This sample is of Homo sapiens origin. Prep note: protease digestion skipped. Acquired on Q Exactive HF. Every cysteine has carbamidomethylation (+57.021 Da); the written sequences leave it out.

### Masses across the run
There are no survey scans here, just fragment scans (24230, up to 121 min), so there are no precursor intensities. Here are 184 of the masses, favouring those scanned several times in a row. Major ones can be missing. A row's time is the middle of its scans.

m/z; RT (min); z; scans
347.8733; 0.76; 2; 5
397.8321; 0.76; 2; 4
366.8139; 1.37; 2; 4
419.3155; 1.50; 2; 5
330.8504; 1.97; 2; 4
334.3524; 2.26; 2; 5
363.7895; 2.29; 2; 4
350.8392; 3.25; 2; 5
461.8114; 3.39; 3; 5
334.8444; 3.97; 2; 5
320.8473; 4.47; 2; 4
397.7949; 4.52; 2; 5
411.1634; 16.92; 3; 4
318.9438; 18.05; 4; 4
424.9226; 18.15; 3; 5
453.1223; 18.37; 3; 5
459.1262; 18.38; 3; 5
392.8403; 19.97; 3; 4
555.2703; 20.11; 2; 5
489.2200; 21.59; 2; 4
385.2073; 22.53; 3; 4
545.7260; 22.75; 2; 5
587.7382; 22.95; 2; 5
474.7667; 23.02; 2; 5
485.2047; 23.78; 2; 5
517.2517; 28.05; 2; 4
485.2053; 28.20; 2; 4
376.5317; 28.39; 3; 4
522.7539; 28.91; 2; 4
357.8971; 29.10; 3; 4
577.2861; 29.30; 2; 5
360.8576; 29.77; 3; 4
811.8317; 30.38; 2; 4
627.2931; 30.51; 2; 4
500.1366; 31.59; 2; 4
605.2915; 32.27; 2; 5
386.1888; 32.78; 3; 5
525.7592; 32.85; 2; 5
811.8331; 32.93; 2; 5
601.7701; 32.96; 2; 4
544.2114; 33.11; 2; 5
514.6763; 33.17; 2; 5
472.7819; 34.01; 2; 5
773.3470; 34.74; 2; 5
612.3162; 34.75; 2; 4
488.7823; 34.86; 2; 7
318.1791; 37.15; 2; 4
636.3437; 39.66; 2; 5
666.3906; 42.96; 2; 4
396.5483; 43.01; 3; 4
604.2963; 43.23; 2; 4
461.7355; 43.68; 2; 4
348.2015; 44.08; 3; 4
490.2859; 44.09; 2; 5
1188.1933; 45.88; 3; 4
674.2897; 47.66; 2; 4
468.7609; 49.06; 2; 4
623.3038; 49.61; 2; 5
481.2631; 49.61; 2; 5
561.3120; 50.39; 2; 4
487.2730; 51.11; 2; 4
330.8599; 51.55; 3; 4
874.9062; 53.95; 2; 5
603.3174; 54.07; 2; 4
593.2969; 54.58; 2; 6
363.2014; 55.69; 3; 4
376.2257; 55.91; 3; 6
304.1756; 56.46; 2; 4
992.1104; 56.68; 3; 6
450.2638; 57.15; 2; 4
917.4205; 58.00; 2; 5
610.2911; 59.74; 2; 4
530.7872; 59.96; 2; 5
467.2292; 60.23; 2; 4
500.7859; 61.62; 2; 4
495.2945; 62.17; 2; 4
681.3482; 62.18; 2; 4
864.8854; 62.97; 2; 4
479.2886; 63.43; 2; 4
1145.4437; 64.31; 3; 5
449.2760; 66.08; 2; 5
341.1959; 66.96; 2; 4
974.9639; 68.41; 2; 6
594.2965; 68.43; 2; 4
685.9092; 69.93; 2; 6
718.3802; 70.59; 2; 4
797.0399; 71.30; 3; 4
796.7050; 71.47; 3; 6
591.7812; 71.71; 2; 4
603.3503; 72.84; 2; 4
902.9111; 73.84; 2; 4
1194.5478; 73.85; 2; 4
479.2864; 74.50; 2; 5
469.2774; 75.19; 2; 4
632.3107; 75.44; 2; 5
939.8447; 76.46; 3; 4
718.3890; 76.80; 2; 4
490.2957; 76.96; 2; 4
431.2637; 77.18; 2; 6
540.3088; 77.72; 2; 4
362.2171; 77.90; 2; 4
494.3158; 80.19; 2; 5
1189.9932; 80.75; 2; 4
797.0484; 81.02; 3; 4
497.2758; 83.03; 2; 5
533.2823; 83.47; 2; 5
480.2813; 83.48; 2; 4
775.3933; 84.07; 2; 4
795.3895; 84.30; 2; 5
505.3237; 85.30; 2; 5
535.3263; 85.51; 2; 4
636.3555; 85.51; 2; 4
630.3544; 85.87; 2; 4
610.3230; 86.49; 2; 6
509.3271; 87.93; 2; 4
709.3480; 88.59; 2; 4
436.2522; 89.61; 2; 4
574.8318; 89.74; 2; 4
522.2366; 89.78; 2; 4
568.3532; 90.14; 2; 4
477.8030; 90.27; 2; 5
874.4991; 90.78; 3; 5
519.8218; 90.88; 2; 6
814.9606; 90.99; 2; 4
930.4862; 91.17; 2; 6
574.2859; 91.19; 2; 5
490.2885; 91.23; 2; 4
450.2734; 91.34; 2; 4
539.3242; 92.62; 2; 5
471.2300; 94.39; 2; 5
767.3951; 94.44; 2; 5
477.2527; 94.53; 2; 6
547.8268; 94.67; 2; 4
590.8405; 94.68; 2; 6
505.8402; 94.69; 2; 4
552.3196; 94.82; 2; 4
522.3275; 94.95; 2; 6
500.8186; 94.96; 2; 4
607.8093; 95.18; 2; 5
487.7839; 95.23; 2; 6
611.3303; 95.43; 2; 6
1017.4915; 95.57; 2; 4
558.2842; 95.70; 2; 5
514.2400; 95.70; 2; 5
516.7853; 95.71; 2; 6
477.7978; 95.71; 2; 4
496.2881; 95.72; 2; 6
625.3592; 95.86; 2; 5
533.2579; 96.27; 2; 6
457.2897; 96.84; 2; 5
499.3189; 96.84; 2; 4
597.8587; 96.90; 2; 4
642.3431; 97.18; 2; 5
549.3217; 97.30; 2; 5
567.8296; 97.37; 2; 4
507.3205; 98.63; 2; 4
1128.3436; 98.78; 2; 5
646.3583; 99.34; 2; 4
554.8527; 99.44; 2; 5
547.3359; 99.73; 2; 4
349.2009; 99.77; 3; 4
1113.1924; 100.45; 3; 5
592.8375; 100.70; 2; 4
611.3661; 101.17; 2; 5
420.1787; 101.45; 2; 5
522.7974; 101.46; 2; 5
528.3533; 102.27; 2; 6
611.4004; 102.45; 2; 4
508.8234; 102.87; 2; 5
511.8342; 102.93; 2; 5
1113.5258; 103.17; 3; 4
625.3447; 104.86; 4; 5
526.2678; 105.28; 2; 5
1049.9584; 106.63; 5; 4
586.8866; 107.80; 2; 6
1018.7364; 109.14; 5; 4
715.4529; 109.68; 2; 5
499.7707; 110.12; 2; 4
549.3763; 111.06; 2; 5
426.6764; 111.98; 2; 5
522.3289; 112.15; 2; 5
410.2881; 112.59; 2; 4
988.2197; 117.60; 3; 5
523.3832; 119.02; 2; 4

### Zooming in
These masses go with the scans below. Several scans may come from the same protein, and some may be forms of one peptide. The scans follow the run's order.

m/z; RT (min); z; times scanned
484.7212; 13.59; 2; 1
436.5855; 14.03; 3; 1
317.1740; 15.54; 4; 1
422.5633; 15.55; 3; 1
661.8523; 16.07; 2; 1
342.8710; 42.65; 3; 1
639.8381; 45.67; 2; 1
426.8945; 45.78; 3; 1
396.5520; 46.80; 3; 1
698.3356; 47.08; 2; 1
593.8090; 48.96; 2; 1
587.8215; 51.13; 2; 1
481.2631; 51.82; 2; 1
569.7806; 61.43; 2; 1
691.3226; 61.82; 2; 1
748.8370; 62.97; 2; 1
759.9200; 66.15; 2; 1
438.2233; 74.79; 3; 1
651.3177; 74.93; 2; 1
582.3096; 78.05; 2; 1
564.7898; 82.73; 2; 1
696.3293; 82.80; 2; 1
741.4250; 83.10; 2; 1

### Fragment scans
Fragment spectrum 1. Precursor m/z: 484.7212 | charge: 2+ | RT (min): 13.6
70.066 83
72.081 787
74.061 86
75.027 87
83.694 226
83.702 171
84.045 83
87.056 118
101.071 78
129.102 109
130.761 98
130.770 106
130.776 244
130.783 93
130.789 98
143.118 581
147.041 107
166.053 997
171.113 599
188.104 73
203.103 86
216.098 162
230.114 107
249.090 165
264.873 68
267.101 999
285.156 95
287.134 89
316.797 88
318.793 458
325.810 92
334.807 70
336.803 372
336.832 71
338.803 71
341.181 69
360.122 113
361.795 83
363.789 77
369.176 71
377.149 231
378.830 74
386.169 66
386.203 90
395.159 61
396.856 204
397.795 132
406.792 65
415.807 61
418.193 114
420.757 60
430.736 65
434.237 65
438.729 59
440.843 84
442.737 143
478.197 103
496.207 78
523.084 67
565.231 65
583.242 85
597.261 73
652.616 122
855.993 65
Proposed sequence: VANTSTQTM(ox)
Posterior probability: 0.99
Explained peaks: imm(V) 72.081, imm(T) 74.061, imm(Q-NH3) 84.045, imm(N) 87.056, imm(Q) 101.071, a_2 143.118, y_1 166.053, b_2 171.113, int. NT-CO 188.104, y_2-CH4SO 203.103, int. NT 216.098, int. TQ 230.114, y_2-H2O 249.090, y_2 267.101, b_3 285.156, int. ANT 287.134, b_4-NH3 369.176, y_3-H2O 377.149, b_4 386.203, y_3 395.159, int. TSTQ 418.193, y_4-H2O 478.197, y_4 496.207, y_5-H2O 565.231, y_5 583.242

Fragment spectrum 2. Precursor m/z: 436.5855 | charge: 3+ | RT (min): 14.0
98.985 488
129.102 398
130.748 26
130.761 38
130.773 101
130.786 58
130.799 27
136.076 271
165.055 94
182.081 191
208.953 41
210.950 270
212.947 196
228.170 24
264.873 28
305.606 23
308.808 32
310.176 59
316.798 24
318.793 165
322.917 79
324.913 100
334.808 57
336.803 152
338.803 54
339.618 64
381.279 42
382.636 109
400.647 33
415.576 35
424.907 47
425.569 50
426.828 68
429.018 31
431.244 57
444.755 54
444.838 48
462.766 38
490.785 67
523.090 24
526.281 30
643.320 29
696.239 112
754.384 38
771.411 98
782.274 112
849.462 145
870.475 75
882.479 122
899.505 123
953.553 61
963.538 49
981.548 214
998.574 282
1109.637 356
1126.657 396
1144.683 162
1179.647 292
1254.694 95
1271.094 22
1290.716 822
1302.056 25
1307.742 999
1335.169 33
Proposed sequence: KKRENDKVKY
Posterior probability: 0.99
Explained peaks: b_2^2 129.102, imm(Y) 136.076, y_1 182.081, y_2 310.176, b_8-H2O^2 490.785, y_8^2 526.281, b_6-NH3 754.384, b_6 771.411, b_7-NH3 882.479, b_7 899.505, b_8-NH3 981.548, b_8 998.574, b_9-NH3 1109.637, y_9 1179.647, prec 1307.742

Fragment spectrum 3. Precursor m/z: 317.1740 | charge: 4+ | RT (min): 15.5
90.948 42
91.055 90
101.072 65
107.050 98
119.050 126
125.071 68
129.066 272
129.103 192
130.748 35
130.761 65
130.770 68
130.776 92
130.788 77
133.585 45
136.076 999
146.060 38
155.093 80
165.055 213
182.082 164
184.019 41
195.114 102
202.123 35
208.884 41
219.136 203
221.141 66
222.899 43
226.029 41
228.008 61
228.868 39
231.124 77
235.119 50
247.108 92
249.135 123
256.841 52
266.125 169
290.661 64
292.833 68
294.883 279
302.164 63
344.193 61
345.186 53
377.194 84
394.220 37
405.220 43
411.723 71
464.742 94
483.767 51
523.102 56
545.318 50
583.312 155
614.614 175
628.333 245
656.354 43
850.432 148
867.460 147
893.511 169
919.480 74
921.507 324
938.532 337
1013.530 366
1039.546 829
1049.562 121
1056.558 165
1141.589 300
Proposed sequence: KHQPHKVTQY
Posterior probability: 0.90
Explained peaks: imm(Q) 101.072, b_2-NH3^2 125.071, b_2^2 133.585, imm(Y) 136.076, y_1 182.082, b_2-NH3 249.135, b_3-NH3 377.194, b_3 394.220, b_5 628.333, b_8-H2O 938.532

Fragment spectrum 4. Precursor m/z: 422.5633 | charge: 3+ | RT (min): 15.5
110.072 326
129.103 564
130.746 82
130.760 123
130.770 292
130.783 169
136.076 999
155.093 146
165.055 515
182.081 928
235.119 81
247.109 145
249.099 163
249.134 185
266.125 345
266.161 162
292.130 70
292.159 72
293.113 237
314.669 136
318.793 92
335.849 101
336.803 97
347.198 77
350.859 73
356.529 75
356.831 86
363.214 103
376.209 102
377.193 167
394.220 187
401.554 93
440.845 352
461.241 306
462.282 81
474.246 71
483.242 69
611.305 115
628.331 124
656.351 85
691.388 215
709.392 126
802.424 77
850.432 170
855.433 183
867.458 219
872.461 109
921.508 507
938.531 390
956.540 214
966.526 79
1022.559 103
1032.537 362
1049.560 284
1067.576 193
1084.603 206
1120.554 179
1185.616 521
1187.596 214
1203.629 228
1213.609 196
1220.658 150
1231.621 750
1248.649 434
Same neutral mass as scan 3, in a different charge state and at about the same time. The peaks in common include that scan's b_3, b_5 and y_1.
Proposed sequence: KHQPHKVTQY
Posterior probability: 0.99
Explained peaks: imm(H) 110.072, imm(Y) 136.076, y_1 182.081, b_2-NH3 249.134, b_2 266.161, y_2-H2O 292.130, y_2-NH3 293.113, b_5^2 314.669, int. PHK 363.214, b_3-H2O 376.209, b_3-NH3 377.193, b_3 394.220, int. PHKV 462.282, b_4-NH3 474.246, b_5-NH3 611.305, b_5 628.331, int. PHKVTQ 691.388, y_7-NH3 855.433, y_7 872.461, b_8-H2O 938.531, b_8 956.540, b_9-NH3 1067.576, b_9 1084.603, y_9-NH3 1120.554

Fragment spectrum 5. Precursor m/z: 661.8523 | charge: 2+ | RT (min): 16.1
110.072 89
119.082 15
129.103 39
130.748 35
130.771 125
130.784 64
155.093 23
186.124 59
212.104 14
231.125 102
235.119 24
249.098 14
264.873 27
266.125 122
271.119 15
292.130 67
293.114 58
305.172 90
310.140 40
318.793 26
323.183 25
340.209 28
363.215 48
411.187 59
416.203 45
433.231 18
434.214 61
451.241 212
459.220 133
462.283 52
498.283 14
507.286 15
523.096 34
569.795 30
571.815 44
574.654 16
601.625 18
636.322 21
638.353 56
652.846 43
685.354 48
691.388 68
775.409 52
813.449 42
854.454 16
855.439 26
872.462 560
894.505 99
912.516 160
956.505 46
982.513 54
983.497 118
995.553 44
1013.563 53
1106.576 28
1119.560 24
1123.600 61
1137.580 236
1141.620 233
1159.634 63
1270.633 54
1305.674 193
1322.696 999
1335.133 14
Against scan 4, the neutral mass is about 57.02 Da heavier. Shared peaks include scan 4's y_7. Moved by the same mass: scan 4's b_2 to 323.183 (b_3 here), b_3 to 451.241 (b_4 here), b_5 to 685.354 (b_6 here), b_8 to 1013.563 (b_9 here), b_9 to 1141.620 (b_10 here).
Proposed sequence: GKHQPHKVTQY
Posterior probability: 0.99
Explained peaks: imm(H) 110.072, b_2 186.124, int. PH 235.119, int. HQ 266.125, y_2-H2O 292.130, y_2-NH3 293.114, b_3-H2O 305.172, y_2 310.140, b_3 323.183, int. PHK 363.215, y_3 411.187, b_4-H2O 433.231, b_4-NH3 434.214, b_4 451.241, int. PHKV 462.283, b_9-H2O^2 498.283, b_9^2 507.286, y_5 638.353, prec-H2O^2 652.846, b_6 685.354, int. PHKVTQ 691.388, y_6 775.409, b_7 813.449, y_7-H2O 854.454, y_7-NH3 855.439, y_7 872.462, b_8-H2O 894.505, b_8 912.516, y_8-H2O 982.513, y_8-NH3 983.497, b_9-H2O 995.553, b_9 1013.563, y_9-H2O 1119.560, y_9 1137.580, b_10 1141.620, prec 1322.696

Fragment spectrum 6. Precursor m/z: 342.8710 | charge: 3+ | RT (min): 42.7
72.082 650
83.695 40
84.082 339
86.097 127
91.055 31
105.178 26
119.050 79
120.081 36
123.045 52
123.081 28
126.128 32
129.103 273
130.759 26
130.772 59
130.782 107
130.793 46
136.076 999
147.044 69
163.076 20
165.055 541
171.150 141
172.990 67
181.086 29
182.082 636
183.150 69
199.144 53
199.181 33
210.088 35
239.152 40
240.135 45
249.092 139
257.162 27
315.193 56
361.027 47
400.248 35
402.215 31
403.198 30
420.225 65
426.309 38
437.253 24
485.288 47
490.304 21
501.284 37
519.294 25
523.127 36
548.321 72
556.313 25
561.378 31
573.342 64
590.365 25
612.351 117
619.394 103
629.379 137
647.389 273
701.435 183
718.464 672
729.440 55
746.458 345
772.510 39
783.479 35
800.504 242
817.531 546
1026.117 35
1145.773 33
Proposed sequence: KQYKVVVY
Posterior probability: 0.99
Explained peaks: imm(V) 72.082, imm(K-NH3) 84.082, imm(Y) 136.076, int. VV-CO 171.150, y_1 182.082, int. VV 199.144, b_2-H2O 239.152, b_2-NH3 240.135, b_2 257.162, b_5-H2O^2 315.193, b_3-H2O 402.215, b_3-NH3 403.198, b_3 420.225, int. KVVV 426.309, int. YKVV 490.304, int. QYKV 519.294, b_4 548.321, a_5 619.394, b_5-H2O 629.379, b_5 647.389, a_6 718.464, b_6 746.458

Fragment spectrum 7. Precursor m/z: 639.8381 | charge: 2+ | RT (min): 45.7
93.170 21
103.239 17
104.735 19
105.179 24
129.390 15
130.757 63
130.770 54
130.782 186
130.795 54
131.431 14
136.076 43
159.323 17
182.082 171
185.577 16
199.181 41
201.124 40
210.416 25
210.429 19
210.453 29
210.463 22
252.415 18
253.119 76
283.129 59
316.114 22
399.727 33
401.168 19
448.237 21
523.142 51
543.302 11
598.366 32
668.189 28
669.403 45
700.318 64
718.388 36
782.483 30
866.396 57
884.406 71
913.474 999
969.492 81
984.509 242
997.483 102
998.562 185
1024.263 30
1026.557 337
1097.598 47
Proposed sequence: RKLEAAEDIAY
Posterior probability: 0.99
Explained peaks: imm(Y) 136.076, y_1 182.082, y_2 253.119, int. AED 316.114, b_7^2 399.727, int. EAAE 401.168, b_8-H2O^2 448.237, b_5 598.366, b_6 669.403, b_8 913.474, a_9 998.562, b_9 1026.557, b_10 1097.598

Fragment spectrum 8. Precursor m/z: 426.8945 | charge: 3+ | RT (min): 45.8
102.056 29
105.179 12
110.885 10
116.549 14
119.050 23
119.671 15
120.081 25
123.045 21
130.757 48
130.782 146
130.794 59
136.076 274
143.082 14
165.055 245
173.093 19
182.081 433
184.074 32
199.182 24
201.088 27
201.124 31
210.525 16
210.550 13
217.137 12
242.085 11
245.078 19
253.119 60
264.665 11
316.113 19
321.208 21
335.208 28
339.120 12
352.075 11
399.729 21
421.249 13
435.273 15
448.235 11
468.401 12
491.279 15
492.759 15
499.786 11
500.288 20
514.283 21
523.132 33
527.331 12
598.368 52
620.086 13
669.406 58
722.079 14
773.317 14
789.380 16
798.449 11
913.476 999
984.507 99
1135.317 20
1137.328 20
The same neutral mass as scan 7, at another charge and at about the same time. The peaks in common include scan 7's b_5, b_6, b_7^2, b_8, y_1 and y_2.
Proposed sequence: RKLEAAEDIAY
Posterior probability: 0.99
Explained peaks: imm(E) 102.056, imm(Y) 136.076, int. AA 143.082, int. EA-CO 173.093, y_1 182.081, int. EA 201.088, int. ED 245.078, y_2 253.119, int. AED 316.113, b_6^2 335.208, b_7^2 399.729, b_8-H2O^2 448.235, b_4 527.331, b_5 598.368, b_6 669.406, b_7 798.449, b_8 913.476

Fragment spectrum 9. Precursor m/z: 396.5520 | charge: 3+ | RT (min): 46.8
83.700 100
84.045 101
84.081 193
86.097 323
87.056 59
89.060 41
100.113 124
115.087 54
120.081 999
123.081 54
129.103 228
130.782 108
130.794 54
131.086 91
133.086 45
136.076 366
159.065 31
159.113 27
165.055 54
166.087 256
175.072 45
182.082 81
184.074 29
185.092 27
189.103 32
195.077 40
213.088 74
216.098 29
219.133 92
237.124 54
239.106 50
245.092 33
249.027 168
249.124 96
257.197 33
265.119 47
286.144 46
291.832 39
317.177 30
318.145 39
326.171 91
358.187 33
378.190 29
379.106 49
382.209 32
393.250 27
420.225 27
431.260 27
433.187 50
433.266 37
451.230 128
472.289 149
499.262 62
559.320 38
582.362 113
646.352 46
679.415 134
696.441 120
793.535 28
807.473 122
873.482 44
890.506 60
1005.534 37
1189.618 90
Proposed sequence: KKPDLPQTNF
Posterior probability: 0.99
Explained peaks: imm(Q-NH3) 84.045, imm(K-NH3) 84.081, imm(L/I) 86.097, imm(N) 87.056, imm(F) 120.081, b_2^2 129.103, y_1 166.087, b_2 257.197, int. PDL 326.171, b_5 582.362, b_6 679.415, b_7 807.473, b_8-H2O 890.506, b_9-NH3 1005.534

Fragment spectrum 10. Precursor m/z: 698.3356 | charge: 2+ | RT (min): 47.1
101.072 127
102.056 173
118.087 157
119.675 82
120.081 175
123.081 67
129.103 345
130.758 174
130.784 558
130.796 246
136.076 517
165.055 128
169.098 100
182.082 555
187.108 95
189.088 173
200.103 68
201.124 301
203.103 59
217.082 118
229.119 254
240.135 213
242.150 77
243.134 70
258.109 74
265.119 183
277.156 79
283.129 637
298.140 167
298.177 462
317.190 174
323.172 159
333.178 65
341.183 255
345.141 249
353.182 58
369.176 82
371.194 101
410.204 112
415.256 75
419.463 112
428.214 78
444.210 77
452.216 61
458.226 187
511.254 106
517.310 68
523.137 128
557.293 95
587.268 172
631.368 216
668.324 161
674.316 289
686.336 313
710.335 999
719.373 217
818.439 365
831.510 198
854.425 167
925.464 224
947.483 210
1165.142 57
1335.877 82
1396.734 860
Proposed sequence: VSEQLEPAATSTY
Posterior probability: 0.99
Explained peaks: imm(Q) 101.072, imm(E) 102.056, imm(Y) 136.076, b_2-H2O 169.098, y_1 182.082, b_2 187.108, int. PAA 240.135, y_2-H2O 265.119, y_2 283.129, b_3-H2O 298.140, int. PAAT 341.183, int. SEQ 345.141, int. EQL-H2O 353.182, int. EPAA 369.176, int. EQL 371.194, int. PAATS 428.214, b_4 444.210, int. SEQL 458.226, b_5 557.293, b_6-H2O 668.324, b_6 686.336, y_7 710.335, b_8 854.425, b_9 925.464

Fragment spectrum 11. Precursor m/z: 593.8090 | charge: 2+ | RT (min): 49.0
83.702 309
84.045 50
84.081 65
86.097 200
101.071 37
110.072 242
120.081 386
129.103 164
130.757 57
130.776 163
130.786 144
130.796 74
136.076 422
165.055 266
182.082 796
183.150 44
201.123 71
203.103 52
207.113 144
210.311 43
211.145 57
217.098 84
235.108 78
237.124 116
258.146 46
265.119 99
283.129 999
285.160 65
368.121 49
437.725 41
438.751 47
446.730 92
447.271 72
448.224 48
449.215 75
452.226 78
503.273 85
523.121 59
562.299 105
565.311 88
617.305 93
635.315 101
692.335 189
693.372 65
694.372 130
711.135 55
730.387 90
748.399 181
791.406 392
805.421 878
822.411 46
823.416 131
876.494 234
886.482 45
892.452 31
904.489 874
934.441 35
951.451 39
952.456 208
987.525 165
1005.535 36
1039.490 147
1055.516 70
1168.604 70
Proposed sequence: IPVHDSVGVTY
Posterior probability: 0.99
Explained peaks: imm(L/I) 86.097, imm(H) 110.072, imm(Y) 136.076, y_1 182.082, a_2 183.150, int. VT 201.123, b_2 211.145, int. GVT 258.146, y_2-H2O 265.119, y_2 283.129, b_4 447.271, int. PVHD 449.215, b_10^2 503.273, b_5 562.299, int. PVHDSV 635.315, b_7-H2O 730.387, b_7 748.399, b_8 805.421, a_9 876.494, b_9-H2O 886.482, b_9 904.489, b_10-H2O 987.525, b_10 1005.535, y_10-H2O 1055.516
Probable second peptide in the scan: FSEEQLNRY, 2+, precursor 593.28. Ions: b_2 235.108, y_3 452.226, y_4 565.311, y_5 693.372, y_6 822.411, y_7 951.451

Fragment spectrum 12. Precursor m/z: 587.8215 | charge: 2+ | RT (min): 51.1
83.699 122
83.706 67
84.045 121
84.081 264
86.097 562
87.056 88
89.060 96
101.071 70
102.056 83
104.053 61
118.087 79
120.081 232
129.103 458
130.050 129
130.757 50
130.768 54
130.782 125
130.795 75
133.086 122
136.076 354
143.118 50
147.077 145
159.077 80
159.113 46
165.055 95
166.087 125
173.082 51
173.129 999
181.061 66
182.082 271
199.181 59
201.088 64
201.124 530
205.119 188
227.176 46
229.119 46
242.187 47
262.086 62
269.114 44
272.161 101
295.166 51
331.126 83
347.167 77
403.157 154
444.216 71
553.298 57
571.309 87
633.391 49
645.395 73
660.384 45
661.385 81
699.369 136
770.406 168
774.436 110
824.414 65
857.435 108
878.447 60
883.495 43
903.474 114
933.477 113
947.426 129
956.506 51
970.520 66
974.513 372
Proposed sequence: SLAEEKLQASV
Posterior probability: 0.85
Not ruled out: anything else, 0.15
Explained peaks: imm(E-H2O) 84.045, imm(K-NH3) 84.081, imm(L/I) 86.097, imm(Q) 101.071, imm(E) 102.056, y_1 118.087, a_2 173.129, b_2 201.124, y_2 205.119, b_3 272.161, y_6 645.395, y_7 774.436, y_8 903.474, y_9-H2O 956.506, b_9 970.520, y_9 974.513

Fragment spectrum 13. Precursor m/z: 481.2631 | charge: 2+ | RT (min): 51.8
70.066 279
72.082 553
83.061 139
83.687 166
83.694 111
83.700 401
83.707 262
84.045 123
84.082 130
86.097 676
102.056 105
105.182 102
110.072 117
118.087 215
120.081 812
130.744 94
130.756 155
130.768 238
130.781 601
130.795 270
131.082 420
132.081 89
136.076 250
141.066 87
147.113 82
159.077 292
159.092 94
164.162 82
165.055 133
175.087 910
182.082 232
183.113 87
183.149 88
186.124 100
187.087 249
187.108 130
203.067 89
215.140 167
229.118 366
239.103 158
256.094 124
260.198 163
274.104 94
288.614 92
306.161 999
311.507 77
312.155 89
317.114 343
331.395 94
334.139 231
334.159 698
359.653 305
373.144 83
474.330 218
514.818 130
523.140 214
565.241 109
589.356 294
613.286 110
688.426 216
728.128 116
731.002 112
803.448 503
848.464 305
Proposed sequence: ASDVDTLLK
Posterior probability: 0.99
Explained peaks: imm(V) 72.082, imm(K-NH3) 84.082, imm(L/I) 86.097, a_2 131.082, b_2-H2O 141.066, y_1 147.113, b_2 159.077, b_3-H2O 256.094, y_2 260.198, b_3 274.104, y_4 474.330, y_5 589.356, y_6 688.426, y_7 803.448

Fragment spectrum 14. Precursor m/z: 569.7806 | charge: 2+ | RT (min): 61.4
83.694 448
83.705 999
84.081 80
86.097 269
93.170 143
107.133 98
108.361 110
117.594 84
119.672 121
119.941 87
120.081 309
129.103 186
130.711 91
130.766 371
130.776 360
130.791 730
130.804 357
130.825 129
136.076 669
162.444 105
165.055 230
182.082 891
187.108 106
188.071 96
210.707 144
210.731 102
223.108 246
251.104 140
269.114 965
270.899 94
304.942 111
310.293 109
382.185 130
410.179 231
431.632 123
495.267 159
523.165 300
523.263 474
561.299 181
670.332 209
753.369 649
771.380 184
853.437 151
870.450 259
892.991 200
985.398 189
Proposed sequence: GSQHIFTVSY
Posterior probability: 0.99
Explained peaks: imm(L/I) 86.097, imm(F) 120.081, imm(Y) 136.076, y_1 182.082, int. VS 187.108, y_2-H2O 251.104, y_2 269.114, a_4 382.185, b_4 410.179, a_5 495.267, b_5 523.263, b_6 670.332, b_7-H2O 753.369, b_7 771.380, b_8 870.450

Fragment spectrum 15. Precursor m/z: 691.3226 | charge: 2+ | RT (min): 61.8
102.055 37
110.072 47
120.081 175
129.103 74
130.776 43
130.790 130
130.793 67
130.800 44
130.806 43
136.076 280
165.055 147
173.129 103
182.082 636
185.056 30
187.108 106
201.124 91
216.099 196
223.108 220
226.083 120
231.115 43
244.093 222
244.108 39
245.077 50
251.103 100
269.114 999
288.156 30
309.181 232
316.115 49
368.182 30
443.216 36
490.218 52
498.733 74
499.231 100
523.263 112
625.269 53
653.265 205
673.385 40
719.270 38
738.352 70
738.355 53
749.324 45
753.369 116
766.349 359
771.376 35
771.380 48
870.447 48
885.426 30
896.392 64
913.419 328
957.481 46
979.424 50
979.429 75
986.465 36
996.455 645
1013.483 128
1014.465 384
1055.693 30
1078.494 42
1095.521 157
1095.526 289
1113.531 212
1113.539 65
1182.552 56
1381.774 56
Relative to scan 14, the neutral mass is about 243.08 Da heavier. Recurring here: that scan's y_1 and y_2. Shifted by that mass: scan 14's b_4 to 653.265 (b_6 here), b_5 to 766.349 (b_7 here), b_6 to 913.419 (b_8 here), b_7 to 1014.465 (b_9 here), b_8 to 1113.531 (b_10 here).
Proposed sequence: NEGSQHIFTVSY
Posterior probability: 0.99
Explained peaks: imm(E) 102.055, imm(H) 110.072, imm(F) 120.081, imm(Y) 136.076, int. TV-CO 173.129, y_1 182.082, int. VS 187.108, int. TV 201.124, a_2 216.099, b_2-H2O 226.083, b_2 244.093, y_2-H2O 251.103, y_2 269.114, int. TVS 288.156, y_3 368.182, b_9-H2O^2 498.733, a_6 625.269, b_6 653.265, a_7 738.355, b_7-NH3 749.324, b_7 766.349, a_8 885.426, b_8-NH3 896.392, b_8 913.419, a_9 986.465, b_9-H2O 996.455, b_9 1014.465, b_10-H2O 1095.521, b_10 1113.531, b_11-H2O 1182.552

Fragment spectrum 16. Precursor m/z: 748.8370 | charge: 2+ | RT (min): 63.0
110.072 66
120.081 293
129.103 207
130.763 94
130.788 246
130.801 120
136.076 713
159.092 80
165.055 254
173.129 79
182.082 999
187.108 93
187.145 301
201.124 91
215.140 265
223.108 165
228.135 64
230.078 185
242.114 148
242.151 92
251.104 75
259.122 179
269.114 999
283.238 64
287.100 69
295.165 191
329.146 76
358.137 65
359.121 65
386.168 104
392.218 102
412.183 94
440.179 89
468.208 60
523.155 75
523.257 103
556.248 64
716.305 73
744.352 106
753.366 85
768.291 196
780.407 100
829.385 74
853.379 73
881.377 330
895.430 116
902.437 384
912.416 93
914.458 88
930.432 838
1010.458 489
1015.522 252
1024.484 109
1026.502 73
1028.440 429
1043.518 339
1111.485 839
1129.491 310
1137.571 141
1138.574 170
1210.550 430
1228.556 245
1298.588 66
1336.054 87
Compared with scan 15, the neutral mass is about 115.03 Da heavier. The peaks in common include that scan's y_1 and y_2. Shifted by that mass: that scan's b_2 to 359.121 (b_3 here), b_6 to 768.291 (b_7 here), b_7 to 881.377 (b_8 here), b_8 to 1028.440 (b_9 here), b_9 to 1129.491 (b_10 here).
Proposed sequence: DNEGSQHIFTVSY
Posterior probability: 0.99
Explained peaks: imm(H) 110.072, imm(F) 120.081, imm(Y) 136.076, int. TV-CO 173.129, y_1 182.082, int. VS 187.108, int. TV 201.124, b_2 230.078, y_2-H2O 251.104, y_2 269.114, b_3 359.121, b_10-H2O^2 556.248, b_7 768.291, a_8 853.379, b_8 881.377, b_9 1028.440, b_10-H2O 1111.485, b_10 1129.491, b_11-H2O 1210.550, b_11 1228.556

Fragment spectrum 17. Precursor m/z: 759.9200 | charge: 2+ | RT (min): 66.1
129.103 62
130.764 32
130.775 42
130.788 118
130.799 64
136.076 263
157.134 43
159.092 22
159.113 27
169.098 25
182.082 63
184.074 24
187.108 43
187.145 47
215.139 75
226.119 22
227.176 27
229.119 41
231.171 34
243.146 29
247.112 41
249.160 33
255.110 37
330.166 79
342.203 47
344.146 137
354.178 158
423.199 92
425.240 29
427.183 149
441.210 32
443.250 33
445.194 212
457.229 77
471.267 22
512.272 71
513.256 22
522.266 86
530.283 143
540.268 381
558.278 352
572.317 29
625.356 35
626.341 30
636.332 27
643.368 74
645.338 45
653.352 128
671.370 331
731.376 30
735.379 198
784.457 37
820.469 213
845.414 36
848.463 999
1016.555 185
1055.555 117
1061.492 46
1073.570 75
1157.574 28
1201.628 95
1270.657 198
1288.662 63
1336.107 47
Proposed sequence: SRNITYLPAGQSVL
Posterior probability: 0.99
Explained peaks: imm(Y) 136.076, int. SV-CO 159.113, int. PA 169.098, int. SV 187.108, int. IT-CO 187.145, int. IT 215.139, int. PAG 226.119, y_2 231.171, int. PAGQ 354.178, int. PAGQS 441.210, b_4 471.267, b_5 572.317, y_7 671.370, b_6 735.379, y_8 784.457, a_7 820.469, b_7 848.463, b_9 1016.555, b_10-H2O 1055.555, b_10 1073.570, b_11 1201.628, b_12-H2O 1270.657, b_12 1288.662

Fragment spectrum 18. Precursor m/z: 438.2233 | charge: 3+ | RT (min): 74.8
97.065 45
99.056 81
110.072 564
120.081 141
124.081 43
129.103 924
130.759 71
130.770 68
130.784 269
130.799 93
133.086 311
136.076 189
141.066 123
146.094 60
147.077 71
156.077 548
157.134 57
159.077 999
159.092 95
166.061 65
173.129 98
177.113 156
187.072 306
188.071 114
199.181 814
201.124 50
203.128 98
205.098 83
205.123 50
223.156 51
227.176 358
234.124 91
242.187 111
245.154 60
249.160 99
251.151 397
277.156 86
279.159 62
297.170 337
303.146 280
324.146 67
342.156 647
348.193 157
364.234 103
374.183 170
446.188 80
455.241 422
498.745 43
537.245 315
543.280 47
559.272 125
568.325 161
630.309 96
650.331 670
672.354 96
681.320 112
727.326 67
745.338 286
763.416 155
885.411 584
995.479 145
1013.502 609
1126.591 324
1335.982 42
Proposed sequence: DALKDSDLLHW
Posterior probability: 0.99
Explained peaks: imm(H) 110.072, a_2 159.077, imm(W) 159.092, b_2 187.072, y_1 205.098, y_2-H2O 324.146, y_2 342.156, int. LLH 364.234, int. KDSD 446.188, y_3 455.241, y_8-NH3^2 498.745, b_5 543.280, y_4 568.325, b_6 630.309, b_7-H2O 727.326, b_7 745.338, y_7 885.411, y_8 1013.502, y_9 1126.591

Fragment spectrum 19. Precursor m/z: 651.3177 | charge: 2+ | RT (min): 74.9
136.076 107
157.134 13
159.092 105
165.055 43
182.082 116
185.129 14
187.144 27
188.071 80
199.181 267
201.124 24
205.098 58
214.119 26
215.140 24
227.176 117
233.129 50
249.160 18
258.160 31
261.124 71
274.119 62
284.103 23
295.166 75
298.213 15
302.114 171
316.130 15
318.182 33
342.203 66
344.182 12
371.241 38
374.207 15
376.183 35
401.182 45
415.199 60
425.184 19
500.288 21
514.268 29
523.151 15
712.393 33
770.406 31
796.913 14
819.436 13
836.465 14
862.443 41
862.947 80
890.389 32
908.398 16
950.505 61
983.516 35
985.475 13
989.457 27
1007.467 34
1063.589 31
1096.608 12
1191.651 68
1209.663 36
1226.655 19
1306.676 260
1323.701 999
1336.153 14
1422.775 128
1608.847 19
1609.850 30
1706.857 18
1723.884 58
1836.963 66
Proposed sequence: TLEFGSESGVLY
Posterior probability: 0.90
Explained peaks: imm(Y) 136.076, y_1 182.082, a_2 187.144, b_2 215.140, y_2 295.166, b_3 344.182, b_9-H2O 890.389, b_9 908.398, b_10-H2O 989.457, b_10 1007.467

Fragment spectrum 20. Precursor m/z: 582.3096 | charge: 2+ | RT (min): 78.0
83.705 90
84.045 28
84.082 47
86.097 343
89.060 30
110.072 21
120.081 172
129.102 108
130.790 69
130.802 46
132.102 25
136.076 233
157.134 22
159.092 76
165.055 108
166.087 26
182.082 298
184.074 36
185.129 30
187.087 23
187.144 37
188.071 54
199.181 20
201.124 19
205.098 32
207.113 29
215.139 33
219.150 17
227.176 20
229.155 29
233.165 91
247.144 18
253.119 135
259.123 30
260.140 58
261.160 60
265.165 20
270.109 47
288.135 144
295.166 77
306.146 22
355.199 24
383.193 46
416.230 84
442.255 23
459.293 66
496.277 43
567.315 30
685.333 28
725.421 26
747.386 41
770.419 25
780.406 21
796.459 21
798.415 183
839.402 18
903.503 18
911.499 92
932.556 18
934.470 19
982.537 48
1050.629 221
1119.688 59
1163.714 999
Proposed sequence: TKWPGDILAY
Posterior probability: 0.99
Explained peaks: imm(K-NH3) 84.082, imm(L/I) 86.097, imm(Y) 136.076, imm(W) 159.092, y_1 182.082, y_2 253.119, int. PGD 270.109, int. PGDI 383.193, b_3 416.230, int. PGDIL 496.277, int. PGDILA 567.315, b_6 685.333, a_7 770.419, b_7-H2O 780.406, b_7 798.415, b_8 911.499, y_8 934.470, b_9 982.537

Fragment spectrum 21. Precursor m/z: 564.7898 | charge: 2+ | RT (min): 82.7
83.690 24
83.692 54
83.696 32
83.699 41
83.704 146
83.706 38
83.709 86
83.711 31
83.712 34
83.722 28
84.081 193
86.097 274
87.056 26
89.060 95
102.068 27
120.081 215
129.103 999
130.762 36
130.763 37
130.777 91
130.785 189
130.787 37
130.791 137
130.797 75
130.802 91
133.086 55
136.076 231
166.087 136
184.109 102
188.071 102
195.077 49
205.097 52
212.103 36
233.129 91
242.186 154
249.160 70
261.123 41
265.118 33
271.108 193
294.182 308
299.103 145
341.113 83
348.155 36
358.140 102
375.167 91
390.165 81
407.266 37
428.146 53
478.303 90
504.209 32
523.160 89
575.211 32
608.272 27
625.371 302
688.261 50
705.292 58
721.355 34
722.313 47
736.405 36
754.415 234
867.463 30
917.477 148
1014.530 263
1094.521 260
Proposed sequence: NPYEFALKF
Posterior probability: 0.99
Explained peaks: imm(K-NH3) 84.081, imm(L/I) 86.097, a_1 87.056, imm(F) 120.081, imm(Y) 136.076, y_1 166.087, a_2 184.109, b_2-NH3 195.077, b_2 212.103, y_2 294.182, int. EFA 348.155, b_3-NH3 358.140, b_3 375.167, int. PYE 390.165, y_3 407.266, y_4 478.303, b_4 504.209, int. PYEFA 608.272, y_5 625.371, b_6-NH3 705.292, int. PYEFAL 721.355, b_6 722.313, y_6-H2O 736.405, y_6 754.415, y_7 917.477, y_8 1014.530

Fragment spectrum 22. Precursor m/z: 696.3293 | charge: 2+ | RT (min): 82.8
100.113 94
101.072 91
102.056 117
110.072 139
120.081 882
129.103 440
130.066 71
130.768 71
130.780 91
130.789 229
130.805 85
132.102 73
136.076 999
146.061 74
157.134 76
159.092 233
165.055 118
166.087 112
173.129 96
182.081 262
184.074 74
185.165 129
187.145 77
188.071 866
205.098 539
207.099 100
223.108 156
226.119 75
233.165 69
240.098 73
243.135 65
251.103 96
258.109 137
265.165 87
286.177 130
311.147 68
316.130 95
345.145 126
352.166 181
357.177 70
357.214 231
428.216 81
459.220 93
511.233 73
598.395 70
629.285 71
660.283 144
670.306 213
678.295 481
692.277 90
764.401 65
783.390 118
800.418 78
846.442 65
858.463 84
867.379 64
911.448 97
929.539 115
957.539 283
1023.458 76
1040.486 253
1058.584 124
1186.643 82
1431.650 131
Proposed sequence: LPESENLQEFW
Posterior probability: 0.99
Explained peaks: imm(Q) 101.072, imm(E) 102.056, imm(F) 120.081, imm(W) 159.092, y_1 205.098, y_2 352.166, int. ENL 357.177, b_6 670.306, b_7 783.390, b_8 911.448, b_9-NH3 1023.458, b_9 1040.486

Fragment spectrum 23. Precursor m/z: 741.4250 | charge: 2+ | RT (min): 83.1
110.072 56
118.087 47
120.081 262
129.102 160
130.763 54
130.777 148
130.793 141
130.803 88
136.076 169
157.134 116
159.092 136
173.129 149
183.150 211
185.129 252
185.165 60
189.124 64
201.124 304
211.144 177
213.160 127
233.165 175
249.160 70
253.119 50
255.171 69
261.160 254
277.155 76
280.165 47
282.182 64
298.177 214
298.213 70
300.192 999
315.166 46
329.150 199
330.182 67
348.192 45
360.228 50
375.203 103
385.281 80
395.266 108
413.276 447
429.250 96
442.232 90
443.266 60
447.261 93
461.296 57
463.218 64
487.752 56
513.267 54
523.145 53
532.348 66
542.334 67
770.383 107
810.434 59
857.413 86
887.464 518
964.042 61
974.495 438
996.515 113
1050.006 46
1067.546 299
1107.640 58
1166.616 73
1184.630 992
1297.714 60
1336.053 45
Proposed sequence: ALLPLSPESKAWAV
Posterior probability: 0.99
Explained peaks: y_1 118.087, a_2 157.134, imm(W) 159.092, b_2 185.129, y_2 189.124, int. PLS-H2O 280.165, int. PLS 298.177, b_3 298.213, y_3 375.203, b_4 395.266, int. PESK 442.232, y_9^2 487.752, int. PESKA 513.267, y_8 887.464, y_9 974.495, b_11 1107.640, y_11-H2O 1166.616, y_11 1184.630, y_12 1297.714

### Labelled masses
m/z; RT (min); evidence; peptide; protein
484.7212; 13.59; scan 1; VANTSTQTM(ox); PABPC1
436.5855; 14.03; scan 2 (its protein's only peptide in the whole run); KKRENDKVKY; APPL1 (rests on one peptide)
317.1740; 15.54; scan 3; KHQPHKVTQY; RPL36A (or a close relative)
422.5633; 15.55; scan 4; KHQPHKVTQY; RPL36A (or a close relative)
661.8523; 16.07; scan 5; GKHQPHKVTQY; RPL36A (or a close relative)
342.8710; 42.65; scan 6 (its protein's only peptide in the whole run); KQYKVVVY; GNAI3 (rests on one peptide)
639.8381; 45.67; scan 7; RKLEAAEDIAY; PHB1
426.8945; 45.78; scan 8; RKLEAAEDIAY; PHB1
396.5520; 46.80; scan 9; KKPDLPQTNF; PPIL2
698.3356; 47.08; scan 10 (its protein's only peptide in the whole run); VSEQLEPAATSTY; PKP3 (rests on one peptide)
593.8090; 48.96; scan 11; IPVHDSVGVTY; PTPRZ1
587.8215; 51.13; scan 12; SLAEEKLQASV; FASN
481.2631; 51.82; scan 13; ASDVDTLLK; PTPRZ1
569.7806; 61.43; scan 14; GSQHIFTVSY; PTPRZ1
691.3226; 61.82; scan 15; NEGSQHIFTVSY; PTPRZ1
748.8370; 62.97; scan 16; DNEGSQHIFTVSY; PTPRZ1
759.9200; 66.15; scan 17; SRNITYLPAGQSVL; PHB1
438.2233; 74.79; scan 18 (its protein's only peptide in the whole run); DALKDSDLLHW; ANAPC5 (rests on one peptide)
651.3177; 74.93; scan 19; TLEFGSESGVLY; PTPRZ1
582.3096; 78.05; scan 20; TKWPGDILAY; ABCF2
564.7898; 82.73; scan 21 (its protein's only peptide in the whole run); NPYEFALKF; MOSPD1 (rests on one peptide)
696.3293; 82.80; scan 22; LPESENLQEFW; FASN
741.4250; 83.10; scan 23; ALLPLSPESKAWAV; PTPRZ1

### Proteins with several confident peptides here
- Scans 3, 4 and 5: 2 peptides of Large ribosomal subunit protein eL42 (RPL36A, P83881). These scans cover residues 16-26 of its 106 residues. Each could also come from a close relative.
- Scans 7, 8 and 17: 2 peptides of Prohibitin 1 (PHB1, P35232). These scans cover residues 239-249 and 254-267 of its 272 residues.
- Scans 11, 13, 14, 15, 16, 19 and 23: 7 peptides of Receptor-type tyrosine-protein phosphatase zeta (PTPRZ1, P23471). These scans cover residues 889-900, 932-944, 948-958, 1188-1196 and 1529-1542 of its 2315 residues.
- Scans 12 and 22: 2 peptides of Fatty acid synthase (FASN, P49327). These scans cover residues 13-23 and 1747-1757 of its 2511 residues.